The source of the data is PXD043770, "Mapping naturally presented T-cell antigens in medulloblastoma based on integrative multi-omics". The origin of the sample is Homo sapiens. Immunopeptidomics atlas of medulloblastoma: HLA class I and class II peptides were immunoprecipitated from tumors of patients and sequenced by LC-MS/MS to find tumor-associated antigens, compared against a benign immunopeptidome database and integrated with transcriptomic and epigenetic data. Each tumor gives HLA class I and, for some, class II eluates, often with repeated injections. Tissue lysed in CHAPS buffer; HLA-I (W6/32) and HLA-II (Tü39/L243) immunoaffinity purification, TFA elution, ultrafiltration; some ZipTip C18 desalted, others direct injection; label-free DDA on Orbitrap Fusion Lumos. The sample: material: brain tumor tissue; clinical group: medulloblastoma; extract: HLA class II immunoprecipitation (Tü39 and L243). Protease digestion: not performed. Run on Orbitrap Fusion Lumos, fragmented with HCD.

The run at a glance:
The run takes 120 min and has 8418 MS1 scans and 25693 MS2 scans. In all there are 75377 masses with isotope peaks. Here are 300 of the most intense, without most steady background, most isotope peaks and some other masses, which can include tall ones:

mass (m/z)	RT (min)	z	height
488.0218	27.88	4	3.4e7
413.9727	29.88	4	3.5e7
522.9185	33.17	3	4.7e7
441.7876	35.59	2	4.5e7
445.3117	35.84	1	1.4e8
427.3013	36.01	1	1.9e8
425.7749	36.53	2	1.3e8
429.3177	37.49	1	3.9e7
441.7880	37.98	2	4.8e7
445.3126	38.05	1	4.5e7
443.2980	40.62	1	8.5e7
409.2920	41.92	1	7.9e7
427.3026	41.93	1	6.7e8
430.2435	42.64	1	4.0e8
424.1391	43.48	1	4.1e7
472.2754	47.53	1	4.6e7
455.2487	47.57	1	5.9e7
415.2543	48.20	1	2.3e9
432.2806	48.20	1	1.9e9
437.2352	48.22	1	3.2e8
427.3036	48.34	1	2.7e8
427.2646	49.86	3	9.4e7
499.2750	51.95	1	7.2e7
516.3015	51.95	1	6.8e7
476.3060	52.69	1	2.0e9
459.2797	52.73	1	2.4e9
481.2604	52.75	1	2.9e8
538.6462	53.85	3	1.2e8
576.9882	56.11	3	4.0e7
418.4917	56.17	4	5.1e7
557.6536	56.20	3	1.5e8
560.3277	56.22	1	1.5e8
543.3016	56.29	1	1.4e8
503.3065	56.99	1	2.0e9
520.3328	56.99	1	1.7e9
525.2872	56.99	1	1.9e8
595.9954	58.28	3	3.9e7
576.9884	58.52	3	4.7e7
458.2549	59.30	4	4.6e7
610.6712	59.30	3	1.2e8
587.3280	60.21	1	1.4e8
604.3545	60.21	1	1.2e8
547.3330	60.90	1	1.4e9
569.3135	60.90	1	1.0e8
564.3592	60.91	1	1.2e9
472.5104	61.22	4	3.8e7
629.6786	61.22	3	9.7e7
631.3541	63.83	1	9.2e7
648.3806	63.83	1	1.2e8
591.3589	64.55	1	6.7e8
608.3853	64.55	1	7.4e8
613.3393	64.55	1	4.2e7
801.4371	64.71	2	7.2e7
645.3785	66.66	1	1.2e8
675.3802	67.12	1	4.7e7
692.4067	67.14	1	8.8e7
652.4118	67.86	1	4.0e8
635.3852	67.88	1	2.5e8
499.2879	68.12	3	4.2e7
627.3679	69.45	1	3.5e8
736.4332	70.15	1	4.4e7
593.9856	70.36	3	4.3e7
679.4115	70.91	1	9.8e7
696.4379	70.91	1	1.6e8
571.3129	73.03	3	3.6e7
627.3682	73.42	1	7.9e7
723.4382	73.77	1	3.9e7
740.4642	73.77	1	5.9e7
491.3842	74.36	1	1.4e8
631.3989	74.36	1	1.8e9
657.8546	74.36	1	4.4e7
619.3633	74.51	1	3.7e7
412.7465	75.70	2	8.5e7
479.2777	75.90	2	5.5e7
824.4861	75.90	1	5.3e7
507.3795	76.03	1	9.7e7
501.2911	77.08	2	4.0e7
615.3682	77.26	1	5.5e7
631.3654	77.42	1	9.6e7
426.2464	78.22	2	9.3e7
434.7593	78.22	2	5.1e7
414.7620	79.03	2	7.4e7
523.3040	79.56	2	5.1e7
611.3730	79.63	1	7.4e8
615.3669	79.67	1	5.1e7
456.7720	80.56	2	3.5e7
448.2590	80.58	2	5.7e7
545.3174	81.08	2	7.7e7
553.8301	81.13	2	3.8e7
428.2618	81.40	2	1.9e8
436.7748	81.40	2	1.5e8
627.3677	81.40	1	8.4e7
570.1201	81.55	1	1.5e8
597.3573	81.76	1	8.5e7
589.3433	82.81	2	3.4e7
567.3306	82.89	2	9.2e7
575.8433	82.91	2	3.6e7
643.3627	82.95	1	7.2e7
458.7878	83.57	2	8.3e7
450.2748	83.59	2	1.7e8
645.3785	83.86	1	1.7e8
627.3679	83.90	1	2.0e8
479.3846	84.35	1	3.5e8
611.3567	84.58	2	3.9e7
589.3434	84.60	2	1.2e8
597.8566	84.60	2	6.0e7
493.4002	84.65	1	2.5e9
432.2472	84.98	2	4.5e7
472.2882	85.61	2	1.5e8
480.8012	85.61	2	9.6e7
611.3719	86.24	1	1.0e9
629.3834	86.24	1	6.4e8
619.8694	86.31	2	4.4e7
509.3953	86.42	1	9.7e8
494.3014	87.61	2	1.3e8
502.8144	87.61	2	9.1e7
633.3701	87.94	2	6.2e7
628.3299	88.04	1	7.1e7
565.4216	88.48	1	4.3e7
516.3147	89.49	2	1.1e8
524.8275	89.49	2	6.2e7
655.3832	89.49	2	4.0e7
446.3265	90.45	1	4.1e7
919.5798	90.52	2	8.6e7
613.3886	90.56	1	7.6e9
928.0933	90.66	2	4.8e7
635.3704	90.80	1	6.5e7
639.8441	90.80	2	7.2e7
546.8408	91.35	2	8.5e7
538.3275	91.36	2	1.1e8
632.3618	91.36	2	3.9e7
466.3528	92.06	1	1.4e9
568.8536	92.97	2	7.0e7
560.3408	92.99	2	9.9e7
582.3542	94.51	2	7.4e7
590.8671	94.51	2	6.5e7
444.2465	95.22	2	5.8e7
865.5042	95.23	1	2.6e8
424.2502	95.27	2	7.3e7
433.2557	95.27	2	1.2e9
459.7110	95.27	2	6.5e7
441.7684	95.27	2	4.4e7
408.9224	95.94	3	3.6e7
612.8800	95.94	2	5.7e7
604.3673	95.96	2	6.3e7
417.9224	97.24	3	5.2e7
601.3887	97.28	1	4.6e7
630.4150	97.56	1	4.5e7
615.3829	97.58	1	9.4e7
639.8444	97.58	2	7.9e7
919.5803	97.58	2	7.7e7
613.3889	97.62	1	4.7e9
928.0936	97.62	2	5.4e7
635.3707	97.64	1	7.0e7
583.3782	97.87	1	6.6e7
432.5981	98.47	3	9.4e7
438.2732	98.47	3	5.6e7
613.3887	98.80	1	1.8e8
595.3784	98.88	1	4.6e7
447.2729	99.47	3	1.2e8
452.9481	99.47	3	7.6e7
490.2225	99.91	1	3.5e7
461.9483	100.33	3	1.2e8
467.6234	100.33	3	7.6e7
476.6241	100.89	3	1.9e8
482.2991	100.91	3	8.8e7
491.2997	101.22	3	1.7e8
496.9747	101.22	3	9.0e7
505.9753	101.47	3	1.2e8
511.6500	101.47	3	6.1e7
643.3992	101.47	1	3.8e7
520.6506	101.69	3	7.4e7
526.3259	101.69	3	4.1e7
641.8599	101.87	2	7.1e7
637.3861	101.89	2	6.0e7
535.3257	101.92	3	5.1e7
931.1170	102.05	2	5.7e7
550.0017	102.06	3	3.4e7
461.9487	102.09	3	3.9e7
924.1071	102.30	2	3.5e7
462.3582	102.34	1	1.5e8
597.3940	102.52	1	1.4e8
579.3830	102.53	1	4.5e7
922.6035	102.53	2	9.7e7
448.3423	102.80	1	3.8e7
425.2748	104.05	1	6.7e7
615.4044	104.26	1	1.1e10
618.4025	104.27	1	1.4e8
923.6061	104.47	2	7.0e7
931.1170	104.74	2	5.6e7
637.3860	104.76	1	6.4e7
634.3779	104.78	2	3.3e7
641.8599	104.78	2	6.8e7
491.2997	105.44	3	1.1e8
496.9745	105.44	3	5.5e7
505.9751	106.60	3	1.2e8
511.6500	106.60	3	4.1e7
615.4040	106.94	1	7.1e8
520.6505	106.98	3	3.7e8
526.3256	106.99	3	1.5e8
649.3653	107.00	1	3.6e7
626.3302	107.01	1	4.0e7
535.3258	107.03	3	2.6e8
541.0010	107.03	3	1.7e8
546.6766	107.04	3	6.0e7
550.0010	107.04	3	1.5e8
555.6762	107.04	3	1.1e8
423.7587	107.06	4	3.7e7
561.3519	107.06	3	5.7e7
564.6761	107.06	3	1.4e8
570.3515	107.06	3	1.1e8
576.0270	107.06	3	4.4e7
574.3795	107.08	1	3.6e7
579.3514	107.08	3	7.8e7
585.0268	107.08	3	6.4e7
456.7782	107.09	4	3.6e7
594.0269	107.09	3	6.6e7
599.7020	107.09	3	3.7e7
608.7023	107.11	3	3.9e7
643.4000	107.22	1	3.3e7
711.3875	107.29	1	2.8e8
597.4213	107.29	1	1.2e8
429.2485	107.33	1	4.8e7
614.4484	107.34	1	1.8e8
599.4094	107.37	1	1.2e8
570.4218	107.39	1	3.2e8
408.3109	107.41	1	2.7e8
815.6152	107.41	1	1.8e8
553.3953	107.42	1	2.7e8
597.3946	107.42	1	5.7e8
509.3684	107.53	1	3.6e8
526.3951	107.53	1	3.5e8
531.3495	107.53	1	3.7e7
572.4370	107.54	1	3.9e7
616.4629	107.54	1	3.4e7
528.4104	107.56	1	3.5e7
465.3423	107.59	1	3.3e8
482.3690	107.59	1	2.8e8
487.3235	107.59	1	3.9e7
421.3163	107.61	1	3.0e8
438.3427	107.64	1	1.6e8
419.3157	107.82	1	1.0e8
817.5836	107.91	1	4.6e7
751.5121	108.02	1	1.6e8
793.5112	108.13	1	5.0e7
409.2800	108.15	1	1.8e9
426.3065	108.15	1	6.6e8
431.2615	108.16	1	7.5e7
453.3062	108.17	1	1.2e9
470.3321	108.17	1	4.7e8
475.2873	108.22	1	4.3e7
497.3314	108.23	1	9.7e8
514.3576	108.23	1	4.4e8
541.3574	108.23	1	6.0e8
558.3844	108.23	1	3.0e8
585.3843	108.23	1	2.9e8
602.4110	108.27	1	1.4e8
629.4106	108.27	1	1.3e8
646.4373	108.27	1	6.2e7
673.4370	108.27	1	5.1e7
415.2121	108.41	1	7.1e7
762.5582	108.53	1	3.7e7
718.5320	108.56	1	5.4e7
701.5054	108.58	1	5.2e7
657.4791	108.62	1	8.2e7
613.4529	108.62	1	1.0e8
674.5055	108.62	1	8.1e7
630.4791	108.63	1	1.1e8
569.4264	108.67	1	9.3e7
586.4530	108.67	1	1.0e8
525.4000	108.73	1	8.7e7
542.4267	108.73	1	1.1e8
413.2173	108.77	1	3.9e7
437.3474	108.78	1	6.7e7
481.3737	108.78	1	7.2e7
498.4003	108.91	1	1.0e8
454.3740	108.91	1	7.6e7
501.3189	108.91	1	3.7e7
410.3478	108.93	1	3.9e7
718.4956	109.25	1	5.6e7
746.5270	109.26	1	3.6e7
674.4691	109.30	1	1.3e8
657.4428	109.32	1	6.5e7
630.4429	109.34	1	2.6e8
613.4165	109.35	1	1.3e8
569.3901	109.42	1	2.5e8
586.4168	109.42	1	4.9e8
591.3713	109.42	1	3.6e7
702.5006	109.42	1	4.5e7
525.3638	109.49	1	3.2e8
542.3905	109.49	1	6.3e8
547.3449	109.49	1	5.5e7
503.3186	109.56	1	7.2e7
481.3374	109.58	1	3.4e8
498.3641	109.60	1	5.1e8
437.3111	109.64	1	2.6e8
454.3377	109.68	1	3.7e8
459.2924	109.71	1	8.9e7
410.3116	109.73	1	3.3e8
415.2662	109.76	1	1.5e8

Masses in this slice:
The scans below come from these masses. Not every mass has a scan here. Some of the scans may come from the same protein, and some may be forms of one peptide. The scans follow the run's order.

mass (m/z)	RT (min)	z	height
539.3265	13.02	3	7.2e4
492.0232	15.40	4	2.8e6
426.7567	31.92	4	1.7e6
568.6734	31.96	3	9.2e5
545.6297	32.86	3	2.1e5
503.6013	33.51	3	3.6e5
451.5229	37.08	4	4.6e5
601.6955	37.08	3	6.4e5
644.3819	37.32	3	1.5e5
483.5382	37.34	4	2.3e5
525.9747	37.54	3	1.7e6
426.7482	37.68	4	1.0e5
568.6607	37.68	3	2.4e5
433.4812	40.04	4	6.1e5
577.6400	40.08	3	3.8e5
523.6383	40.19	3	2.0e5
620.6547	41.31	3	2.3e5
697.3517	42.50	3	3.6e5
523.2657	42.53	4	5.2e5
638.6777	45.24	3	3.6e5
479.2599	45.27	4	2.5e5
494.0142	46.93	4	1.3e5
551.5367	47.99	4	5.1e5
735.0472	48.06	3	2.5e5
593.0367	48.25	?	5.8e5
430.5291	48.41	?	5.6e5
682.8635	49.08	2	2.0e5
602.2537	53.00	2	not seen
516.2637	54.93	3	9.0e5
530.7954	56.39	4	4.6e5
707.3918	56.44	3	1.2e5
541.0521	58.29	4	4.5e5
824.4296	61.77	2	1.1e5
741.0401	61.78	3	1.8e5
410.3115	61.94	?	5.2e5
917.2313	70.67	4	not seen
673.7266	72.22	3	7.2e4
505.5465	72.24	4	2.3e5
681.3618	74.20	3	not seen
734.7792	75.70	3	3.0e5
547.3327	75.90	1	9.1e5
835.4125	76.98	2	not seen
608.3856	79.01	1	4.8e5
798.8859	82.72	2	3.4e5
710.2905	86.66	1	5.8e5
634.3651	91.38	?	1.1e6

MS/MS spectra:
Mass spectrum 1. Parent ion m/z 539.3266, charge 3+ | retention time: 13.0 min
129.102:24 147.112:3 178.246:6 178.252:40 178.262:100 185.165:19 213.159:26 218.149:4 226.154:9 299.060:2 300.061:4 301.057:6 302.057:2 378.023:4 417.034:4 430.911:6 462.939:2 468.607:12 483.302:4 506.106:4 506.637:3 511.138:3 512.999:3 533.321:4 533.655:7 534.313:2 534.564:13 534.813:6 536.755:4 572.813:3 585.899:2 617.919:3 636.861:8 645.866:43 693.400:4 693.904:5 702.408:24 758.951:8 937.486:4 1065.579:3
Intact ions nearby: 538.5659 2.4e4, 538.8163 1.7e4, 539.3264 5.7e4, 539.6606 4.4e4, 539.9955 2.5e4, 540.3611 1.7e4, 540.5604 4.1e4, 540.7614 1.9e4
First choice: VLLPKKTESHHKAK - very high
From: Histone H2A type 1-B/E (H2AC4, P04908) (or a close relative)
Fragment annotation: y11++ = 645.866, b2+ = 213.159, y12++ = 702.408, y1-H2O+ = 129.102, a2+ = 185.165, y12+++ = 468.607, y13++ = 758.951, y11-H2O++ = 636.861, precursor-NH3+++ = 533.655, y11+++ = 430.911, y12-H2O++ M+1 = 693.904, precursor-H2O+++ = 533.321, y8+ = 937.486, y4+ = 483.302, y12-H2O++ = 693.400, y2+ = 218.149, y9+ = 1065.579, y1+ = 147.112

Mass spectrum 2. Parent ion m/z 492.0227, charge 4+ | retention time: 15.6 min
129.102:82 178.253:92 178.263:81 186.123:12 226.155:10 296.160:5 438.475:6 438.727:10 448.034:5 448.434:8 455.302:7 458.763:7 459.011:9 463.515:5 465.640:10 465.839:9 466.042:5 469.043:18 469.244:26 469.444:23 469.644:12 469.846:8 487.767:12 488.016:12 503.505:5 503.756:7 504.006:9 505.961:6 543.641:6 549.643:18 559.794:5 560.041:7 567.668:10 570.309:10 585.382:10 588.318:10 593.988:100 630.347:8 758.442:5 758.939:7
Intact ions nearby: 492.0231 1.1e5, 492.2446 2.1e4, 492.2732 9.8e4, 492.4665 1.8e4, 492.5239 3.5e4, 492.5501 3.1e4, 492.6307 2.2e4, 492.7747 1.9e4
First choice: unknown

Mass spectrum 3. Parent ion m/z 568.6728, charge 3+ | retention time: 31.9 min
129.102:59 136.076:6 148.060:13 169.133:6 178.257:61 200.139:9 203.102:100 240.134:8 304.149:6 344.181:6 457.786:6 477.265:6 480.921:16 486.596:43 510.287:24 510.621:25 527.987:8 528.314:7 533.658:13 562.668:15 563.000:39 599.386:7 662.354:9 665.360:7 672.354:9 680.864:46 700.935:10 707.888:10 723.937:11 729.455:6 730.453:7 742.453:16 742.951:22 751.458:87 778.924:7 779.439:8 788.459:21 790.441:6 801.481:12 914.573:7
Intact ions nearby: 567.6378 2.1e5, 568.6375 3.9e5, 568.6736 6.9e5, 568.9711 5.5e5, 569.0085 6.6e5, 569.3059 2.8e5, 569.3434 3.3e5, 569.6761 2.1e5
First choice: KEQIYKLAKKGLTPS - very high
From: Small ribosomal subunit protein uS15 (RPS13, P62277)
Fragment annotation: y2+ = 203.102, b13++ = 751.458, precursor-NH3+++ = 563.000, b13-NH3++ = 742.951, y14++ = 788.459, b13-H2O++ = 742.453, precursor-H2O+++ = 562.668, y8+ = 801.481, y13++ = 723.937, b12++ = 700.935, internal-AK = 200.139, b5+ = 662.354, b2-H2O+ = 240.134, y7+ = 730.453, y9+ = 914.573, y9++ = 457.786, y3+ = 304.149, b6+ = 790.441, imm. Y = 136.076

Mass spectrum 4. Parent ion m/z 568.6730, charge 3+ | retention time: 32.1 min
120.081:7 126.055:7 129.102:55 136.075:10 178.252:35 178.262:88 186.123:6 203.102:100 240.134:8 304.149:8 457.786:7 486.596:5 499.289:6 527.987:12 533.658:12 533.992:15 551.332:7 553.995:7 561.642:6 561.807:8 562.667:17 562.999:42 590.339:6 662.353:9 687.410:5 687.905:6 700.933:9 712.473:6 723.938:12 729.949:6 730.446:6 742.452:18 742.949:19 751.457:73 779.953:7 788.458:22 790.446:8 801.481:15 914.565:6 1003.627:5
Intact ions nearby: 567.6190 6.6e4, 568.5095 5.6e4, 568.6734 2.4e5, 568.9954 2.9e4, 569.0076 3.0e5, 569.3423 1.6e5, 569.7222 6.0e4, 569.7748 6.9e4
Same precursor as scan 3 and at about the same time. Shared peaks include that scan's y2+, y3+, y7+, y8+, y9+, y9++, y13++ and y14++.
First choice: KEQIYKLAKKGLTPS - very high
From: Small ribosomal subunit protein uS15 (RPS13, P62277)
Fragment annotation: y2+ = 203.102, b13++ = 751.457, precursor-NH3+++ = 562.999, y14++ = 788.458, b13-NH3++ = 742.949, b13-H2O++ = 742.452, precursor-H2O+++ = 562.667, y8+ = 801.481, y13++ = 723.938, imm. Y = 136.075, b12++ = 700.933, b5+ = 662.353, y3+ = 304.149, b6+ = 790.446, b2-H2O+ = 240.134, y9++ = 457.786, y9+ = 914.565, y7+ = 730.446, internal-KG = 186.123, b4+ = 499.289

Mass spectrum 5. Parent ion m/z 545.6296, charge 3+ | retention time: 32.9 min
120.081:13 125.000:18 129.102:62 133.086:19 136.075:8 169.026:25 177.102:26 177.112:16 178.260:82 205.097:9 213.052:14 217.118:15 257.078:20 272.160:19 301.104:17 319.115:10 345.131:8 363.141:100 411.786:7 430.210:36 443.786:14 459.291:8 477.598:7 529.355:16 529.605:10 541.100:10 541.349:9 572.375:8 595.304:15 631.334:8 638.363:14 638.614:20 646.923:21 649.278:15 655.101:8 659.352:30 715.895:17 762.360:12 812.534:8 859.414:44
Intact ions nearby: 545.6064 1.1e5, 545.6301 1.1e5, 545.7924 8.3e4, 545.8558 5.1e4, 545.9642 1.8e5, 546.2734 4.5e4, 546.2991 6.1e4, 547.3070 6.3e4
First choice: GFIKTTKPLDREET - high
From: Cadherin-11 (CDH11, P55287)
Fragment annotation: y7+ = 859.414, y7++ = 430.210, y11++ = 659.352, a2+ = 177.102, y12++ = 715.895, y10++ = 595.304, y5+ = 649.278, imm. F = 120.081, y6+ = 762.360, b2+ = 205.097, internal-KTTK = 459.291, y12+++ = 477.598

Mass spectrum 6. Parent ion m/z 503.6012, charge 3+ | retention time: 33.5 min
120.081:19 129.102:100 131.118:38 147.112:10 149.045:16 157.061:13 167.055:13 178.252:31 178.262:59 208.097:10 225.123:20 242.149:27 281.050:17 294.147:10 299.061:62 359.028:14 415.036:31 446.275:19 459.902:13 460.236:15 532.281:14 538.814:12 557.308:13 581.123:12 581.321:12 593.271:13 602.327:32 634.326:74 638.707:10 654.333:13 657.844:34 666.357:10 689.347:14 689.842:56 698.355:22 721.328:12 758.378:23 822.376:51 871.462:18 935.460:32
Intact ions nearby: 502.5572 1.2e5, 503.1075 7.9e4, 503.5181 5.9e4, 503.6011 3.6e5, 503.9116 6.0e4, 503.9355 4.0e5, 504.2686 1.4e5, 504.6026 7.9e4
First choice: LQGFKITQNNAM(+15.99)K - very high
From: U1 small nuclear ribonucleoprotein A (SNRPA, P09012)
Fragment annotation: y1-H2O+ = 129.102, y11++ = 634.326, y12-NH3++ = 689.842, y7+ = 822.376, y11-CH4SO++ = 602.327, y8+ = 935.460, b2+ = 242.149, y7-CH4SO+ = 758.378, y12++ = 698.355, b2-NH3+ = 225.123, imm. F = 120.081, internal-GFKI = 446.275, y8-CH4SO+ = 871.462, y12-H2O++ = 689.347, y9++ = 532.281, b5-NH3+ = 557.308, y5+ = 593.271, y6+ = 721.328, y2+ = 294.147, y1+ = 147.112, y12-CH4SO++ = 666.357

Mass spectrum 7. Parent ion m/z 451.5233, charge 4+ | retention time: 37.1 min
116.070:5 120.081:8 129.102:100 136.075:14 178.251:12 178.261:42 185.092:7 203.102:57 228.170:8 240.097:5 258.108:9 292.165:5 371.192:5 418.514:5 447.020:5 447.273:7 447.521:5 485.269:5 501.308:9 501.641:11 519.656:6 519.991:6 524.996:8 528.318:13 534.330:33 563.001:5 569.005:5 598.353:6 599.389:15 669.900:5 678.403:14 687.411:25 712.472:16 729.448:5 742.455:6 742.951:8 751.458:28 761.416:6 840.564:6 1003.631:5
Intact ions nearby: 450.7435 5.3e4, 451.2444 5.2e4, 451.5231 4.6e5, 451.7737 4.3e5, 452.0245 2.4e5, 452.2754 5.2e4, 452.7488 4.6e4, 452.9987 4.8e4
Compared with scan 4, the neutral mass is about 99.07 Da heavier. The peaks in common include scan 4's y2+. Moved by the same mass: that scan's b4+ to 598.353 (b5+ here), b5+ to 761.416 (b6+ here).
First choice: VKEQIYKLAKKGLTPS - high
From: Small ribosomal subunit protein uS15 (RPS13, P62277)
Fragment annotation: y2+ = 203.102, b14+++ = 534.330, imm. Y = 136.075, b9-H2O++ = 528.318, b2+ = 228.170, y2-H2O+ = 185.092, precursor-H2O++++ M+1 = 447.273, b5+ = 598.353, b6+ = 761.416, precursor-H2O++++ = 447.020, precursor-H2O++++ M+2 = 447.521, internal-EQI = 371.192, b4+ = 485.269

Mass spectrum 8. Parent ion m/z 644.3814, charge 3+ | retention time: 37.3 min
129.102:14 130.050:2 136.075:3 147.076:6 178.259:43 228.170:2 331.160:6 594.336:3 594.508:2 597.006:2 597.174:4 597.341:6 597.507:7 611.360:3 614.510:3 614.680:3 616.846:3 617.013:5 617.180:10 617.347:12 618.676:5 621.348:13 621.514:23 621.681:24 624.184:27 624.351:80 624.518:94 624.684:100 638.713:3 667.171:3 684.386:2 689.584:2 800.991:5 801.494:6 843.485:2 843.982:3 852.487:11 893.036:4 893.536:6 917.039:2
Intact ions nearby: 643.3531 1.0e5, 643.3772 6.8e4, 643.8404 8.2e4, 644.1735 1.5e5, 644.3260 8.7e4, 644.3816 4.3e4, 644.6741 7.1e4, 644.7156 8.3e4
First choice: VKEQIYKLAKKGLTPSQ - low
From: Small ribosomal subunit protein uS15 (RPS13, P62277), if the peptide is right
Fragment annotation: y15++ = 852.487, b16++ M+1 = 893.536, b14++ M+1 = 801.494, y1+ = 147.076, y3+ = 331.160, b14++ = 800.991, b16++ = 893.036, y16+++ = 611.360, imm. Y = 136.075, y15-H2O++ M+1 = 843.982, y1-NH3+ = 130.050, b2+ = 228.170, y15-H2O++ = 843.485

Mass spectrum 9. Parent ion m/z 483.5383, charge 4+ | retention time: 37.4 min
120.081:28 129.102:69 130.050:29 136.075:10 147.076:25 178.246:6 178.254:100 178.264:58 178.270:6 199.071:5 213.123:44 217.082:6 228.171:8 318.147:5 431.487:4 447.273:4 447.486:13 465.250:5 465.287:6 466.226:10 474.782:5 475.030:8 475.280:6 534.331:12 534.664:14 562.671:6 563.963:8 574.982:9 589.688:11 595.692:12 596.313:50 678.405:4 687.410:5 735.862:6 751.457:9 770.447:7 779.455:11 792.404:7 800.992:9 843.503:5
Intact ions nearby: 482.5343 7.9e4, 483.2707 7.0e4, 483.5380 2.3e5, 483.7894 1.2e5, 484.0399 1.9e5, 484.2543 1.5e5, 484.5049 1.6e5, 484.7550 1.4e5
First choice: VKEQIYKLAKKGLTPSQ - low
From: Small ribosomal subunit protein uS15 (RPS13, P62277), if the peptide is right
Fragment annotation: y1-NH3+ = 130.050, y1+ = 147.076, b14+++ M+1 = 534.664, b16+++ = 595.692, b14+++ = 534.331, y14-NH3++ = 779.455, imm. Y = 136.075, b14++ = 800.992, b2+ = 228.171, y2-NH3+ = 217.082

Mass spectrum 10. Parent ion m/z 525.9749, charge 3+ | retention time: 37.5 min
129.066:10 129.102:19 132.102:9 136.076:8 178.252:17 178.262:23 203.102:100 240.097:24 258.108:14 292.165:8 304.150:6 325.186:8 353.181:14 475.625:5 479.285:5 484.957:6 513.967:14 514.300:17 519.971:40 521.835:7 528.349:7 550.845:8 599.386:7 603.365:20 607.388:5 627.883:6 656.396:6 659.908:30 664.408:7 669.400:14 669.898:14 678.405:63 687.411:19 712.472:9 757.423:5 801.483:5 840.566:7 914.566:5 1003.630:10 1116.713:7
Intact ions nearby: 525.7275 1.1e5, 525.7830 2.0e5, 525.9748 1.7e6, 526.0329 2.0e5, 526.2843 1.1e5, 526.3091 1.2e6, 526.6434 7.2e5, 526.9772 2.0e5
Relative to scan 3, the neutral mass is about 128.09 Da lighter. Recurring here: scan 3's y2+, y3+, y8+ and y9+. Shifted by that mass, divided by the ion's charge: scan 3's b13++ to 687.411 (b12++ here).
First choice: EQIYKLAKKGLTPS - very high
From: Small ribosomal subunit protein uS15 (RPS13, P62277)
Fragment annotation: y2+ = 203.102, b12-H2O++ = 678.405, precursor-H2O+++ = 519.971, y12++ = 659.908, b2-H2O+ = 240.097, y11++ = 603.365, b12++ = 687.411, b3-H2O+ = 353.181, b2+ = 258.108, internal-YK = 292.165, imm. Y = 136.076, y10++ = 521.835, b11-H2O++ = 627.883, y3+ = 304.150, b6-H2O+ = 757.423, y9+ = 914.566, y8+ = 801.483

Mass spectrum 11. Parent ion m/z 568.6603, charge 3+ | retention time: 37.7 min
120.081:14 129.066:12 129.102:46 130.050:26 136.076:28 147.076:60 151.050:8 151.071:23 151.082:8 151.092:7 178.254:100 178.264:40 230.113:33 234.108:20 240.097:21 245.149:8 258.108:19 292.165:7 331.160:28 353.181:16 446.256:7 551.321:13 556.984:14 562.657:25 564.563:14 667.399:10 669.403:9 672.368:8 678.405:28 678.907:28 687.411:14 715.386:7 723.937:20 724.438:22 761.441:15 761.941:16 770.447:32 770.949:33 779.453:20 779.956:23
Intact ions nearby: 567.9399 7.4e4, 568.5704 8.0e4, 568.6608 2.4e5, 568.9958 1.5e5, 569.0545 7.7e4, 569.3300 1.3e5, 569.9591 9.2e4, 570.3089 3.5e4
Against scan 10, this peptide measures about 128.06 Da heavier. The peaks in common include scan 10's b2+ and b12++. Moved by the same mass, divided by the ion's charge: scan 10's y2+ to 331.160 (y3+ here), y11++ to 667.399 (y12++ here), y12++ to 723.937 (y13++ here).
First choice: EQIYKLAKKGLTPSQ - high
From: Small ribosomal subunit protein uS15 (RPS13, P62277)
Fragment annotation: y1+ = 147.076, a2+ = 230.113, b14-H2O++ M+1 = 770.949, b14-H2O++ = 770.447, b12-H2O++ = 678.405, b12-H2O++ M+1 = 678.907, imm. Y = 136.076, y3+ = 331.160, y1-NH3+ = 130.050, precursor-H2O+++ = 562.657, b14++ M+1 = 779.956, y13++ M+1 = 724.438, b2-H2O+ = 240.097, b14++ = 779.453, y2+ = 234.108, y13++ = 723.937, b2+ = 258.108, b3-H2O+ = 353.181, b12++ = 687.411, y1-H2O+ = 129.066, y12++ = 667.399, internal-YK = 292.165

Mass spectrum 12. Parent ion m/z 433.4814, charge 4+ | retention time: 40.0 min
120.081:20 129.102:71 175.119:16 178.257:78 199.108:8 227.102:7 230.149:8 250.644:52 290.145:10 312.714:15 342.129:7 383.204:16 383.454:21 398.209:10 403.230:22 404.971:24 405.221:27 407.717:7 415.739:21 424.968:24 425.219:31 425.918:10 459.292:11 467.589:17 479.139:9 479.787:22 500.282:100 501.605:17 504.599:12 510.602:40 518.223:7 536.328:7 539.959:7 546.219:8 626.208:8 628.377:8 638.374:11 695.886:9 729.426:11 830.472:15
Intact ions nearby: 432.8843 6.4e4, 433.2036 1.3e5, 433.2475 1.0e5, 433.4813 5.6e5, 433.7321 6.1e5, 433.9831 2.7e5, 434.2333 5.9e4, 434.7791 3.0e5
First choice: NPEDGFIKTTKPLDR - very high
From: Cadherin-11 (CDH11, P55287)
Fragment annotation: y4+ = 500.282, y4++ = 250.644, y14++++ M+1 = 405.221, y14++++ = 404.971, y8++ = 479.787, y3+ = 403.230, y7++ = 415.739, imm. F = 120.081, y1+ = 175.119, y7+ = 830.472, internal-KTTK = 459.292, y11++ = 638.374, y6+ = 729.426, y2+ = 290.145, y11+++ = 425.918, y12++ = 695.886, y5+ = 628.377, internal-PE-CO = 199.108, internal-KT = 230.149, internal-PEDGF = 546.219, y9++ = 536.328, internal-PED = 342.129, internal-PE = 227.102

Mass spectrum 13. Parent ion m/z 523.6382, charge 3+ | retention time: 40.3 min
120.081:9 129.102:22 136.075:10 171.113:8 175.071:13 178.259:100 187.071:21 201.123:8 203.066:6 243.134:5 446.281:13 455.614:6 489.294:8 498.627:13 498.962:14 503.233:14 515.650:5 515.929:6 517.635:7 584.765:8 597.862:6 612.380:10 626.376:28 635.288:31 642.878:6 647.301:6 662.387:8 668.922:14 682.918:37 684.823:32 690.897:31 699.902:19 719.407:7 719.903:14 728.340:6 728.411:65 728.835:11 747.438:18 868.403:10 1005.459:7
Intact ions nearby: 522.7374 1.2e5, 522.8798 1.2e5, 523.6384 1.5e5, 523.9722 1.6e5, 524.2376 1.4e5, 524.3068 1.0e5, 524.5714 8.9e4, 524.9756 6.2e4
First choice: LGNWRIKRQVLEG - very high
From: Lamin-B2 (LMNB2, Q03252)
Fragment annotation: y12++ = 728.411, b11++ = 682.918, y11-H2O++ = 690.897, b10++ = 626.376, y2-H2O+ = 187.071, y11++ = 699.902, b12++ = 747.438, y12-NH3++ = 719.903, b2+ = 171.113, y12-H2O++ = 719.407, precursor-H2O+++ = 517.635, y10++ = 642.878

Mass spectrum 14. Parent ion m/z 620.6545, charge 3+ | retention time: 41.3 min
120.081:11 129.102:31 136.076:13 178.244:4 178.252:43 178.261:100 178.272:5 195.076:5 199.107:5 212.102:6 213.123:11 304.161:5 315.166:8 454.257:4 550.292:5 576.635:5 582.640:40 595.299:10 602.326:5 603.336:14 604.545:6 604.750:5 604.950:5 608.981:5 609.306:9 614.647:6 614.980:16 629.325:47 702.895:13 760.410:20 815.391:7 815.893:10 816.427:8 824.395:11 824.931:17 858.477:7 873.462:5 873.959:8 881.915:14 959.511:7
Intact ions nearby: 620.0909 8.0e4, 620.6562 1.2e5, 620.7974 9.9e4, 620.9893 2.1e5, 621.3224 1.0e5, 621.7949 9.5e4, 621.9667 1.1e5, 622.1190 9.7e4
Relative to scan 12, the neutral mass is about 129.05 Da heavier. Shifted by that mass, divided by the ion's charge: scan 12's y1+ to 304.161 (y2+ here), y4+ to 629.325 (y5+ here), y4++ to 315.166 (y5++ here), y6+ to 858.477 (y7+ here), y7+ to 959.511 (y8+ here).
First choice: NPEDGFIKTTKPLDRE - very high
From: Cadherin-11 (CDH11, P55287)
Fragment annotation: y5+ = 629.325, y15+++ = 582.640, y13++ = 760.410, y14++ = 824.931, precursor-NH3+++ = 614.980, y12++ = 702.895, imm. F = 120.081, y5++ = 315.166, y15++ M+1 = 873.959, y7+ = 858.477, y8+ = 959.511, precursor-H2O+++ = 614.647, b2+ = 212.102, y2+ = 304.161, y15++ = 873.462, b2-NH3+ = 195.076, y14+++ = 550.292

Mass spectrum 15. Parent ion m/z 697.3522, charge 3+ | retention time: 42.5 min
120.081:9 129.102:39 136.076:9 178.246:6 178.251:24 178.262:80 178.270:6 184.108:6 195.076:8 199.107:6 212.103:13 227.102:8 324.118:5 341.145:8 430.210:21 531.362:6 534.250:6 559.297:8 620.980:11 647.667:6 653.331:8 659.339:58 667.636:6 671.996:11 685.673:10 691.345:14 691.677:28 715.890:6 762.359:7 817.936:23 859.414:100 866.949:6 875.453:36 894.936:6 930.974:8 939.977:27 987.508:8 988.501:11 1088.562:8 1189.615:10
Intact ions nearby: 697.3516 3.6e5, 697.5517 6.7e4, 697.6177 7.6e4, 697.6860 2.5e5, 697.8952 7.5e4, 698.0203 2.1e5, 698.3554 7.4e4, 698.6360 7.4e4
Against scan 14, this peptide measures about 230.09 Da heavier. The peaks in common include scan 14's b2+. Shifted by that mass, divided by the ion's charge: scan 14's y2+ to 534.250 (y4+ here), y5+ to 859.414 (y7+ here), y5++ to 430.210 (y7++ here), y7+ to 1088.562 (y9+ here), y12++ to 817.936 (y14++ here).
First choice: NPEDGFIKTTKPLDREET - very high
From: Cadherin-11 (CDH11, P55287)
Fragment annotation: y7+ = 859.414, y17+++ = 659.339, y15++ = 875.453, precursor-NH3+++ = 691.677, y16++ = 939.977, y14++ = 817.936, y7++ = 430.210, precursor-H2O+++ = 691.345, b2+ = 212.103, y17++ = 988.501, imm. F = 120.081, internal-PE = 227.102, b2-NH3+ = 195.076, b3+ = 341.145, y16-H2O++ = 930.974, y9+ = 1088.562, y8+ = 987.508, y6+ = 762.359, y12++ = 715.890, y4+ = 534.250, internal-PE-CO = 199.107, a2+ = 184.108, b3-NH3+ = 324.118

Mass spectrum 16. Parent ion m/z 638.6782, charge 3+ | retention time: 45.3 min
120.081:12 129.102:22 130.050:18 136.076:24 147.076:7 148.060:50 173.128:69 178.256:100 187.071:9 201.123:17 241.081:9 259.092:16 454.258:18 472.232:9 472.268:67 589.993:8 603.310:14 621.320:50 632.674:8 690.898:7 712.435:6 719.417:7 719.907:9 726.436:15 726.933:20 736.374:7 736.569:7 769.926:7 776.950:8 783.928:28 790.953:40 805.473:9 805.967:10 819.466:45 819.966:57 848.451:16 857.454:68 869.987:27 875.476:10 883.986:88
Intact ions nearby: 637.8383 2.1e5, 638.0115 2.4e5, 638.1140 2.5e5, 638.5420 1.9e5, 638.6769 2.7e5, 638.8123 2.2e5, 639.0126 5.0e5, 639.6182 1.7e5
First choice: SLGNWRIKRQVLEGEE - high
From: Lamin-B2 (LMNB2, Q03252)
Fragment annotation: b15++ = 883.986, a2+ = 173.128, y14++ = 857.454, b14++ M+1 = 819.966, y1+ = 148.060, b14++ = 819.466, b13++ = 790.953, b12++ M+1 = 726.933, y1-H2O+ = 130.050, b2+ = 201.123, y14-H2O++ = 848.451, y2-H2O+ = 259.092, b12++ = 726.436, b15-NH3++ = 875.476, internal-EG = 187.071, precursor-H2O+++ = 632.674

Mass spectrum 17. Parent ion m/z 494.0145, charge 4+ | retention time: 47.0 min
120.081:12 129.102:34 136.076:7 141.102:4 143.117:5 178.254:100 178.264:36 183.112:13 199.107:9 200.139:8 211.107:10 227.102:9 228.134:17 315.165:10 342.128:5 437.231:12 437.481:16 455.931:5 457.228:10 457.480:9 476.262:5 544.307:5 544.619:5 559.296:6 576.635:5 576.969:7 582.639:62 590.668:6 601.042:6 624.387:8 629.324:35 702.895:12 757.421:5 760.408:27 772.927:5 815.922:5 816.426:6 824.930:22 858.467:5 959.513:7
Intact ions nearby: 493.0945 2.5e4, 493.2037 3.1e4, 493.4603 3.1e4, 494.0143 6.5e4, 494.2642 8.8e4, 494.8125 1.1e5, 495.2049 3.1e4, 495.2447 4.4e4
Compared with scan 14, the neutral mass is about 113.09 Da heavier. The peaks in common include that scan's y5+, y5++, y7+, y8+, y12++, y13++, y14++ and y15+++.
First choice: INPEDGFIKTTKPLDRE - very high
From: Cadherin-11 (CDH11, P55287)
Fragment annotation: y15+++ = 582.639, y5+ = 629.324, y13++ = 760.408, y14++ = 824.930, b2+ = 228.134, y15++++ M+1 = 437.481, imm. F = 120.081, y12++ = 702.895, y15++++ = 437.231, y5++ = 315.165, b2-NH3+ = 211.107, internal-PE = 227.102, internal-PE-CO = 199.107, a2+ = 200.139, y8+ = 959.513, y14-H2O++ M+1 = 816.426, y9++ = 544.307, y6+ = 757.421, y7+ = 858.467, internal-PED = 342.128, y14-H2O++ = 815.922

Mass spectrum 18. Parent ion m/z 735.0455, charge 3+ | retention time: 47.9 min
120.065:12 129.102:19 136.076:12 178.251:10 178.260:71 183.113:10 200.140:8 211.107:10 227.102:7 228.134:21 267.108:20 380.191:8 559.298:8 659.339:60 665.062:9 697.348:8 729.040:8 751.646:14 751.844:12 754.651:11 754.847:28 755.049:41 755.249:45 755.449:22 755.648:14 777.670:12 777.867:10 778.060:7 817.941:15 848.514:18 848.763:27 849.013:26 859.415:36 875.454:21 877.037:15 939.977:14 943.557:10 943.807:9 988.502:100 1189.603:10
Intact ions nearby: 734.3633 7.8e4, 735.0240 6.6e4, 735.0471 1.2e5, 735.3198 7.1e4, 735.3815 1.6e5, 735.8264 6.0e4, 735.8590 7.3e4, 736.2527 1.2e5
Compared with scan 15, the neutral mass is about 113.08 Da heavier. The peaks in common include scan 15's y7+, y14++, y15++, y16++, y17++ and y17+++.
First choice: INPEDGFIKTTKPLDREET - high
From: Cadherin-11 (CDH11, P55287)
Fragment annotation: y17++ = 988.502, y17+++ = 659.339, y7+ = 859.415, b2+ = 228.134, y15++ = 875.454, y14++ = 817.941, y16++ = 939.977, y1+ = 120.065, b2-NH3+ = 211.107, y10+ = 1189.603, y18+++ = 697.348, precursor-H2O+++ = 729.040, a2+ = 200.140

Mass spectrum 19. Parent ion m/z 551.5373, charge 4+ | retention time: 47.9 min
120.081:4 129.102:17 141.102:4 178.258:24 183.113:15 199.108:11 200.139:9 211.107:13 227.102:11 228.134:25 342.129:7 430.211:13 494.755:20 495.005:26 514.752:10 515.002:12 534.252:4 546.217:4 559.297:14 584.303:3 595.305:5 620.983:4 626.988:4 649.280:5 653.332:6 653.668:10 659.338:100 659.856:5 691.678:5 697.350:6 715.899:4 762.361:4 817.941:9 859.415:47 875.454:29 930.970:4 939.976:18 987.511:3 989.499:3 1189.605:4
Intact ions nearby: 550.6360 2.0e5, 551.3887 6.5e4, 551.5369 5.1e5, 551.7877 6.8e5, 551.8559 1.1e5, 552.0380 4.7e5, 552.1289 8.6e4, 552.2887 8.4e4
Same neutral mass as scan 18, in a different charge state and at about the same time. Recurring here: scan 18's b2+, y7+, y10+, y14++, y15++, y16++, y17+++ and y18+++.
First choice: INPEDGFIKTTKPLDREET - very high
From: Cadherin-11 (CDH11, P55287)
Fragment annotation: y17+++ = 659.338, y7+ = 859.415, y15++ = 875.454, y17++++ M+1 = 495.005, b2+ = 228.134, y17++++ = 494.755, y16++ = 939.976, b2-NH3+ = 211.107, y7++ = 430.211, internal-PE = 227.102, internal-PE-CO = 199.108, a2+ = 200.139, y14++ = 817.941, internal-PED = 342.129, y18+++ = 697.350, y10++ = 595.305, y5+ = 649.280, y10+ = 1189.605, imm. F = 120.081, y16+++ = 626.988, y6+ = 762.361, y16-H2O++ = 930.970, y4+ = 534.252, y12++ = 715.899, internal-PEDGF = 546.217, y8+ = 987.511

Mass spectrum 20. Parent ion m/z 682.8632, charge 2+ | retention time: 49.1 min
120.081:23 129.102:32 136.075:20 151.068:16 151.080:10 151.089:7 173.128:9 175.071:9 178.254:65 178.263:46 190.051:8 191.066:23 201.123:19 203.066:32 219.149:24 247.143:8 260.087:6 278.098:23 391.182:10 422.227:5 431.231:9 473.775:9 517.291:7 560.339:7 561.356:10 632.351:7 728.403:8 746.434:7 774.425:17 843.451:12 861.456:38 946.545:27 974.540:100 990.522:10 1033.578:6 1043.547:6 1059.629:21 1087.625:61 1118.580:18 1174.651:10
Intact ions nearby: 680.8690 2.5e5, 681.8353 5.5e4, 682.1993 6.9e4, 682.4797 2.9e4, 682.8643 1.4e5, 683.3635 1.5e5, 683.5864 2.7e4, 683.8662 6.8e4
First choice: FVQTRAASILSDG - very high
From: Cholesteryl ester transfer protein (CETP, P11597)
Fragment annotation: b9+ = 974.540, b10+ = 1087.625, b8+ = 861.456, internal-SD = 203.066, a9+ = 946.545, a2+ = 219.149, y3+ = 278.098, y2+ = 191.066, imm. F = 120.081, a10+ = 1059.629, internal-SI = 201.123, y11+ = 1118.580, b7+ = 774.425, b8-H2O+ = 843.451, b11+ = 1174.651, y10+ = 990.522, y4+ = 391.182, internal-SI-CO = 173.128, b8++ = 431.231, internal-SD-CO = 175.071, b2+ = 247.143, a7+ = 746.434, b5+ = 632.351, y3-H2O+ = 260.087, b8-H2O++ = 422.227

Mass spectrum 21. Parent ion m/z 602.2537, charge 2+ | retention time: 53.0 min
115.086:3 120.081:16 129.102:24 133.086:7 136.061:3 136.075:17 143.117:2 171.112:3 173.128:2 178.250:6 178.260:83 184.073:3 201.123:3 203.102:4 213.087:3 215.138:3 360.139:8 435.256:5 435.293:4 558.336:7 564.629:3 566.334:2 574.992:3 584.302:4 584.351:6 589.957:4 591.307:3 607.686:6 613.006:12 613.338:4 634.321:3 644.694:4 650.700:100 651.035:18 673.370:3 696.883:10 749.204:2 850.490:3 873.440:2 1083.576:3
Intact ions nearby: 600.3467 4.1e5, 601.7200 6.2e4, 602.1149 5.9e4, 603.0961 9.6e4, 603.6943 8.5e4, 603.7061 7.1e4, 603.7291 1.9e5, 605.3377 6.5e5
First choice: no reliable match

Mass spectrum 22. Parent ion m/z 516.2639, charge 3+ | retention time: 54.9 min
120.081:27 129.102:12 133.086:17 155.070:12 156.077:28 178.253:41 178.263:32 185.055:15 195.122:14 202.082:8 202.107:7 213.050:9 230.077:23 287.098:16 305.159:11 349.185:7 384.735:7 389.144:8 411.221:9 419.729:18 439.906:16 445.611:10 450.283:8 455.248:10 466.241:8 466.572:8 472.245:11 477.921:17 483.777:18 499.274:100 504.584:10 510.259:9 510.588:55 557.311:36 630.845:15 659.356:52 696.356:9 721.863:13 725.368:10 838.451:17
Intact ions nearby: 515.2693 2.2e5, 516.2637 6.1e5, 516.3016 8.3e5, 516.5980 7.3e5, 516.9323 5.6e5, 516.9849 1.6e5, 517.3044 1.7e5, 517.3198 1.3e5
First choice: DNGFFKILRGQDH - very high
From: Cathepsin B (CTSB, P07858)
Fragment annotation: precursor-NH3+++ = 510.588, y11++ = 659.356, y9++ = 557.311, y1+ = 156.077, imm. F = 120.081, b2+ = 230.077, y8++ = 483.777, y7++ = 419.729, y12+++ = 477.921, y7+ = 838.451, y11+++ = 439.906, b3+ = 287.098, y10++ = 630.845, y6+ = 725.368, b12++ = 696.356, precursor-H2O+++ = 510.259, b2-NH3+ = 213.050, a2+ = 202.082

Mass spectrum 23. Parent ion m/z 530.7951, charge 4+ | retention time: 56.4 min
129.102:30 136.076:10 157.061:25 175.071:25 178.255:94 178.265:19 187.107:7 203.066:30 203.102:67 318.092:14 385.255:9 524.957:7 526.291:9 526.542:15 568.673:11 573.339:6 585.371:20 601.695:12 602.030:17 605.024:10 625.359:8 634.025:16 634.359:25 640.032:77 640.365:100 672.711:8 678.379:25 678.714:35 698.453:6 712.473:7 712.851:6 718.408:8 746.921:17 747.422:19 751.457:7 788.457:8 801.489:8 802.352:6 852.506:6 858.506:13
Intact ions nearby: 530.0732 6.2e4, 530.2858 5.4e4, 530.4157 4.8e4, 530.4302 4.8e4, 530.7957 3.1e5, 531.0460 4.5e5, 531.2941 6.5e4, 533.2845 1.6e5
Compared with scan 7, this peptide measures about 317.09 Da heavier. Shared peaks include scan 7's y2+. Shifted by that mass, divided by the ion's charge: scan 7's b4+ to 802.352 (b7+ here), b14+++ to 640.032 (b17+++ here).
First choice: SDDVKEQIYKLAKKGLTPS - high
From: Small ribosomal subunit protein uS15 (RPS13, P62277)
Fragment annotation: b17+++ M+1 = 640.365, b17+++ = 640.032, y2+ = 203.102, y18+++ M+1 = 678.714, b2+ = 203.066, y18+++ = 678.379, a2+ = 175.071, y16+++ M+1 = 602.030, precursor-NH3++++ = 526.542, b3+ = 318.092, y16+++ = 601.695, y15+++ = 568.673, imm. Y = 136.076, internal-AKKG = 385.255, precursor-H2O++++ = 526.291, y8+ = 801.489, y14++ = 788.457, y15++ = 852.506, b7+ = 802.352

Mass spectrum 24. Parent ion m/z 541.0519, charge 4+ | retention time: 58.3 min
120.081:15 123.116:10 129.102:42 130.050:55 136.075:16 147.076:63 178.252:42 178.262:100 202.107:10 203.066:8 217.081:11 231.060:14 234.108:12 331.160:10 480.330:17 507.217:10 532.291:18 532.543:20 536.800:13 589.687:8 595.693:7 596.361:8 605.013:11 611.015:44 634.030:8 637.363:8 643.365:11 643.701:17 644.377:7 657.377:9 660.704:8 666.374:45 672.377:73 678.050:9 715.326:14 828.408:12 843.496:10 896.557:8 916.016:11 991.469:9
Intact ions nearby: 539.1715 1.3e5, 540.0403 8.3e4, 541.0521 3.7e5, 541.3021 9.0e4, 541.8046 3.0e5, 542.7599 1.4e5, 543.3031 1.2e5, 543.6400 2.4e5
Relative to scan 11, this peptide measures about 457.22 Da heavier. The peaks in common include that scan's y1+, y2+ and y3+. Shifted by that mass, divided by the ion's charge: scan 11's b2+ to 715.326 (b6+ here), b12++ to 916.016 (b16++ here).
First choice: DDVKEQIYKLAKKGLTPSQ - high
From: Small ribosomal subunit protein uS15 (RPS13, P62277)
Fragment annotation: b18+++ = 672.377, y1+ = 147.076, y1-NH3+ = 130.050, b16+++ = 611.015, b17+++ M+1 = 643.701, imm. Y = 136.075, b2+ = 231.060, b6+ = 715.326, precursor-NH3++++ = 536.800, y2+ = 234.108, b7+ = 828.408, b16++ = 916.016, b17+++ = 643.365, y2-NH3+ = 217.081, y3+ = 331.160, b8+ = 991.469, a2+ = 203.066, y17+++ = 644.377

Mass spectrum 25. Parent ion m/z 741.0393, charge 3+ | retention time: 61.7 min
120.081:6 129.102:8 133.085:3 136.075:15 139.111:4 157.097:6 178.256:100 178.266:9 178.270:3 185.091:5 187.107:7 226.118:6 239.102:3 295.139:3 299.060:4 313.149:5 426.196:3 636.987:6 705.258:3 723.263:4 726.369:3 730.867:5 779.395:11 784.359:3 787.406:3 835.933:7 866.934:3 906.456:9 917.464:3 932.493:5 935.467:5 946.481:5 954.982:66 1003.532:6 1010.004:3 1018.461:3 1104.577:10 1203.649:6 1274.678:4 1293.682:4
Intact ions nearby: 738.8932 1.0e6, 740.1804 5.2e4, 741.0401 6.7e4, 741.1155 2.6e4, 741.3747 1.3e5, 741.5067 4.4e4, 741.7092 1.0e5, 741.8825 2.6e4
First choice: SPQPPYNYAVTASSRIHIYG - very high
From: U3 small nucleolar RNA-associated protein 15 homolog (UTP15, Q8TED0)
Fragment annotation: y17++ = 954.982, imm. Y = 136.075, y10+ = 1104.577, y16++ = 906.456, internal-PQ = 226.118, a2+ = 157.097, y17+++ = 636.987, y11+ = 1203.649, y9+ = 1003.532, y8+ = 932.493, b3+ = 313.149, b17++ = 935.467, b2+ = 185.091, y12+ = 1274.678, b16++ = 866.934, b9+ = 1018.461, y2+ = 239.102, y18-H2O++ = 1010.004, b3-H2O+ = 295.139, b7+ = 784.359

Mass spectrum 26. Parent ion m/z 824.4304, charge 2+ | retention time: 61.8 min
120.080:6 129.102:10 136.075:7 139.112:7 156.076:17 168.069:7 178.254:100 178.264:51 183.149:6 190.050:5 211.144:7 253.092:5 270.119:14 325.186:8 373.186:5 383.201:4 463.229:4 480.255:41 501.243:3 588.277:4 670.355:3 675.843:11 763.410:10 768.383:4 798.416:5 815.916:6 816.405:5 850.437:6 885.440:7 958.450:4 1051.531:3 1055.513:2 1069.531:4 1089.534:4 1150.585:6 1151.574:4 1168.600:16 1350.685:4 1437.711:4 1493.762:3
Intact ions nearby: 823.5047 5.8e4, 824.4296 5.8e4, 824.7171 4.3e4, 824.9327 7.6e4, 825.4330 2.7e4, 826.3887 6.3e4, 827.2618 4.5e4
First choice: LPSPFQQSPSVPLNH - very high
From: Neurogenic locus notch homolog protein 1 (NOTCH1, P46531)
Fragment annotation: y4+ = 480.255, y1+ = 156.076, b11+ = 1168.600, y2+ = 270.119, y12++ = 675.843, y7+ = 763.410, internal-PLN = 325.186, b2+ = 211.144, b8+ = 885.440, a2+ = 183.149, b11-H2O+ = 1150.585, imm. F = 120.080, precursor-NH3++ = 815.916, y8+ = 850.437, y2-NH3+ = 253.092, internal-PFQ = 373.186, b7+ = 798.416, y12+ = 1350.685, b10+ = 1069.531, b11-NH3+ = 1151.574, internal-PFQQS = 588.277, y4-NH3+ = 463.229, y10-NH3+ = 1089.534, y13+ = 1437.711, y3+ = 383.201, internal-PFQQ = 501.243, b6+ = 670.355

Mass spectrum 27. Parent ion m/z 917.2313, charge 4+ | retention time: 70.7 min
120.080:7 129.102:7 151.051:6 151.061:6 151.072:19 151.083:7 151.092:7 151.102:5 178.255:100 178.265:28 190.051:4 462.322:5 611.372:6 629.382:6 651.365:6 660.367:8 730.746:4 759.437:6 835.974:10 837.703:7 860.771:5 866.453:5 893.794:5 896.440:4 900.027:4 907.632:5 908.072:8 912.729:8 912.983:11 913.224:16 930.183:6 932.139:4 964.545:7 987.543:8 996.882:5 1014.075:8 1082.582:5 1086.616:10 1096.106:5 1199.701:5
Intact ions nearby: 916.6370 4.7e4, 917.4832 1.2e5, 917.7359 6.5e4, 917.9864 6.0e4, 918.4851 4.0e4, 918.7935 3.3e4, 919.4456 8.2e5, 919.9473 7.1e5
First choice: no reliable match

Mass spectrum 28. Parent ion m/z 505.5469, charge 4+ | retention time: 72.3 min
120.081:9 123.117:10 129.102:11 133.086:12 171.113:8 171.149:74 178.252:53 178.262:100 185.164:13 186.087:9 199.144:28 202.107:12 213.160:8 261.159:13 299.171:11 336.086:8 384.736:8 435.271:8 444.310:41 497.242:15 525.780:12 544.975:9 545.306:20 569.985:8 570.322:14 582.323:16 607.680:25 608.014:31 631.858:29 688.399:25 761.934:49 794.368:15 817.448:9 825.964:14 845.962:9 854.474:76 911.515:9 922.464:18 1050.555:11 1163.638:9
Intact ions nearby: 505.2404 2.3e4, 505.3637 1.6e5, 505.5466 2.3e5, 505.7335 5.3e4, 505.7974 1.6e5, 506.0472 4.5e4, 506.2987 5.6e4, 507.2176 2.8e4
First choice: VVLGQFLVLKKDEDLFR - very high
From: Barrier-to-autointegration factor (BANF1, O75531)
Fragment annotation: y14++ = 854.474, a2+ = 171.149, y12++ = 761.934, y15+++ M+1 = 608.014, y10++ = 631.858, b2+ = 199.144, y15+++ = 607.680, y11++ = 688.399, y7+ = 922.464, y9++ = 582.323, y6+ = 794.368, y13++ = 825.964, y14+++ M+1 = 570.322, internal-VL-CO = 185.164, internal-FL = 261.159, y8++ = 525.780, y8+ = 1050.555, internal-LGQ = 299.171, internal-GQ = 186.087, y14-NH3++ = 845.962, y9+ = 1163.638, imm. F = 120.081, y13-NH3++ = 817.448, y3+ = 435.271, y14+++ = 569.985, internal-VL = 213.160, internal-LG = 171.113

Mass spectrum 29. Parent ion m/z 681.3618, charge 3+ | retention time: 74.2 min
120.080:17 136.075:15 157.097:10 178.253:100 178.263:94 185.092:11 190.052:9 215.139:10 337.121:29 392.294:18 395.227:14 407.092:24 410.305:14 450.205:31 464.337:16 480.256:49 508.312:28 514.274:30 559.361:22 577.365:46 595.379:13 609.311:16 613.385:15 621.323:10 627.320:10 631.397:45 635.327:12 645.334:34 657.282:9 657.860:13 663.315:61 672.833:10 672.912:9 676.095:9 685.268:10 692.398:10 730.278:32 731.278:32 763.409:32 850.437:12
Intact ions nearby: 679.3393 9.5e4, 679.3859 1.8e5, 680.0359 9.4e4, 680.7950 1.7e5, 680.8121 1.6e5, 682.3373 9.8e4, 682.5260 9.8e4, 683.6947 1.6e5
Compared with scan 26, the neutral mass is about 394.22 Da heavier. Recurring here: that scan's y4+, y7+ and y8+.
First choice: SPPLLPSPFQQSPSVPLNH - high
From: Neurogenic locus notch homolog protein 1 (NOTCH1, P46531)
Fragment annotation: y4+ = 480.256, y7+ = 763.409, b5+ = 508.312, imm. F = 120.080, b4+ = 395.227, y8+ = 850.437, b2+ = 185.092, a2+ = 157.097, y11++ = 627.320, b7+ = 692.398

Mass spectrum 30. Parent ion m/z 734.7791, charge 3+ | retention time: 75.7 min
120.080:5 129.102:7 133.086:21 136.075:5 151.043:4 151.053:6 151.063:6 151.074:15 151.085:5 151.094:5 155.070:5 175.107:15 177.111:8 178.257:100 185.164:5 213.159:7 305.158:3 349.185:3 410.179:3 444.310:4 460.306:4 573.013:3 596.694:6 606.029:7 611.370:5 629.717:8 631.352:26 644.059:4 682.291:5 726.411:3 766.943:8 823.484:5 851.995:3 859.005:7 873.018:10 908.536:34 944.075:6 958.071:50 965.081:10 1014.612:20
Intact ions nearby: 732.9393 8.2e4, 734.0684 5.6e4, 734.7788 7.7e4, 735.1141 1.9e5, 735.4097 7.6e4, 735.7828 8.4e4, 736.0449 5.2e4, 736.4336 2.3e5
First choice: (-17.03)-QLPQKSILERKEVLVAVIVG - high
From: Syndecan-3 (SDC3, O75056)
Fragment annotation: b17++ = 958.071, b16++ = 908.536, b18++ = 1014.612, y2+ = 175.107, b15++ = 873.018, b13++ = 766.943, b14++ = 823.484

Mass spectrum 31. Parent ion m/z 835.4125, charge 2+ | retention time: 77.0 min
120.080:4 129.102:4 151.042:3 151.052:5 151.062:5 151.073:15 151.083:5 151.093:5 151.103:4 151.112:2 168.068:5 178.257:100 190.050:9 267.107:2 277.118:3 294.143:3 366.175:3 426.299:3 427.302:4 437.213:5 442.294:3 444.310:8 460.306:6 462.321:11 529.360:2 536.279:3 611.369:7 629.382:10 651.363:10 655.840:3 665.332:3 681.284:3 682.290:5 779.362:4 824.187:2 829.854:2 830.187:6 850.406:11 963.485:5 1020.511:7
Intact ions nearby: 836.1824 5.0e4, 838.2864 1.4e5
First choice: (+42.01)-SHVAVENALGLDQQF - very high
From: ATP-dependent RNA helicase DDX3X (DDX3X, O00571)
Fragment annotation: b8+ = 850.406, b10+ = 1020.511, b9+ = 963.485, b4+ = 437.213, imm. F = 120.080, b7+ = 779.362, y2+ = 294.143, b3+ = 366.175, y2-NH3+ = 277.118, b5+ = 536.279, b6+ = 665.332, b2+ = 267.107

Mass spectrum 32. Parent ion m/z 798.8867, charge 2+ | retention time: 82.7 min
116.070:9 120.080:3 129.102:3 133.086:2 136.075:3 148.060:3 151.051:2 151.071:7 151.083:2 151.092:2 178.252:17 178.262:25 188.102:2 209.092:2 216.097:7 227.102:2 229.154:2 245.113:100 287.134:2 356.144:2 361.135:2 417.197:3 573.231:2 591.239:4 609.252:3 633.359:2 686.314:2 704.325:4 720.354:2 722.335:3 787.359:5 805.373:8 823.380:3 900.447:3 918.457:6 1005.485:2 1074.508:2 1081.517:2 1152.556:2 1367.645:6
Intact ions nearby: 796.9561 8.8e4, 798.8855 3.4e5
First choice: SGTDFTLTISSLEPE - high
From: Immunoglobulin kappa variable 3-11 (IGKV3-11, P04433)
Fragment annotation: y2+ = 245.113, b8-H2O+ = 805.373, b9-H2O+ = 918.457, b7-H2O+ = 704.325, b6-H2O+ = 591.239, y1+ = 148.060, b8+ = 823.380, imm. F = 120.080, b7+ = 722.335, b6+ = 609.252, internal-SSLE = 417.197, y2-H2O+ = 227.102, y3-H2O+ = 356.144, b10-H2O+ = 1005.485, b4+ = 361.135

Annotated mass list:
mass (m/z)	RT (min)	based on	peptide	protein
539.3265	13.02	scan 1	VLLPKKTESHHKAK	H2AC4 (or a close relative)
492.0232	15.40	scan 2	unknown	-
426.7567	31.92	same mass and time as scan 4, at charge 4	KEQIYKLAKKGLTPS	RPS13
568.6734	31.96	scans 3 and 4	KEQIYKLAKKGLTPS	RPS13
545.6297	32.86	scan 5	GFIKTTKPLDREET	CDH11
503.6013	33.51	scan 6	LQGFKITQNNAM(+15.99)K	SNRPA
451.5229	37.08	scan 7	VKEQIYKLAKKGLTPS	RPS13
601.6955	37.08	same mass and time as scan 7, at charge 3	VKEQIYKLAKKGLTPS	RPS13
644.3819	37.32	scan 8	VKEQIYKLAKKGLTPSQ (uncertain)	RPS13, if the peptide is right
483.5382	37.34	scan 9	VKEQIYKLAKKGLTPSQ (uncertain)	RPS13, if the peptide is right
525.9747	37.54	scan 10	EQIYKLAKKGLTPS	RPS13
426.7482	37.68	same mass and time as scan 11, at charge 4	EQIYKLAKKGLTPSQ	RPS13
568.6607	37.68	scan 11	EQIYKLAKKGLTPSQ	RPS13
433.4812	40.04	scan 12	NPEDGFIKTTKPLDR	CDH11
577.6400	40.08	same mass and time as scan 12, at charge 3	NPEDGFIKTTKPLDR	CDH11
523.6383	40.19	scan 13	LGNWRIKRQVLEG	LMNB2
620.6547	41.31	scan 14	NPEDGFIKTTKPLDRE	CDH11
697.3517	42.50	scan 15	NPEDGFIKTTKPLDREET	CDH11
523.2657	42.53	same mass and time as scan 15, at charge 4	NPEDGFIKTTKPLDREET	CDH11
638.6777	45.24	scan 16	SLGNWRIKRQVLEGEE	LMNB2
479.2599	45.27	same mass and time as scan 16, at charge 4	SLGNWRIKRQVLEGEE	LMNB2
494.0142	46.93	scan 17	INPEDGFIKTTKPLDRE	CDH11
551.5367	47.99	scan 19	INPEDGFIKTTKPLDREET	CDH11
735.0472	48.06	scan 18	INPEDGFIKTTKPLDREET	CDH11
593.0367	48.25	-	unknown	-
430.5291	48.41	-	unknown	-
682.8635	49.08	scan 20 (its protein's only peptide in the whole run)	FVQTRAASILSDG	CETP (rests on one peptide)
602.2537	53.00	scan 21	unknown	-
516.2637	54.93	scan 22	DNGFFKILRGQDH	CTSB
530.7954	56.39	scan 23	SDDVKEQIYKLAKKGLTPS	RPS13
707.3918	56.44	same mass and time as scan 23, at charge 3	SDDVKEQIYKLAKKGLTPS	RPS13
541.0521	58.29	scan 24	DDVKEQIYKLAKKGLTPSQ	RPS13
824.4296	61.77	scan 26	LPSPFQQSPSVPLNH	NOTCH1
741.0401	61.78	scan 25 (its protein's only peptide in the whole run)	SPQPPYNYAVTASSRIHIYG	UTP15 (rests on one peptide)
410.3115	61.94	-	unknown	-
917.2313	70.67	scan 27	unknown	-
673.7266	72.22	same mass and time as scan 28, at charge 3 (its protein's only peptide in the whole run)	VVLGQFLVLKKDEDLFR	BANF1 (rests on one peptide)
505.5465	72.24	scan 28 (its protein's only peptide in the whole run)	VVLGQFLVLKKDEDLFR	BANF1 (rests on one peptide)
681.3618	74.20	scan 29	SPPLLPSPFQQSPSVPLNH	NOTCH1
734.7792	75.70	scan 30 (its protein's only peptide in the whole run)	(-17.03)-QLPQKSILERKEVLVAVIVG	SDC3 (rests on one peptide)
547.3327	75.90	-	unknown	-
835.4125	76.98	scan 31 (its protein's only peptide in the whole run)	(+42.01)-SHVAVENALGLDQQF	DDX3X (rests on one peptide)
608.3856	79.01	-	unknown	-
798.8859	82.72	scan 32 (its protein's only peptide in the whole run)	SGTDFTLTISSLEPE	IGKV3-11 (rests on one peptide)
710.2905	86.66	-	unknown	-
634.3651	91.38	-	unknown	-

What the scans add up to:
- Scans 3, 4, 7, 10, 11, 23 and 24: 6 peptides of Small ribosomal subunit protein uS15 (RPS13, P62277). These scans cover residues 30-49 of its 151 residues. Scans 8 and 9 may belong here too.
- Scans 5, 12, 14, 15, 17, 18 and 19: 6 peptides of Cadherin-11 (CDH11, P55287). These scans cover residues 433-451 of its 796 residues.
- Scans 13 and 16: 2 peptides of Lamin-B2 (LMNB2, Q03252). These scans cover residues 497-512 of its 620 residues.
- Scans 26 and 29: 2 peptides of Neurogenic locus notch homolog protein 1 (NOTCH1, P46531). These scans cover residues 2215-2233 of its 2555 residues.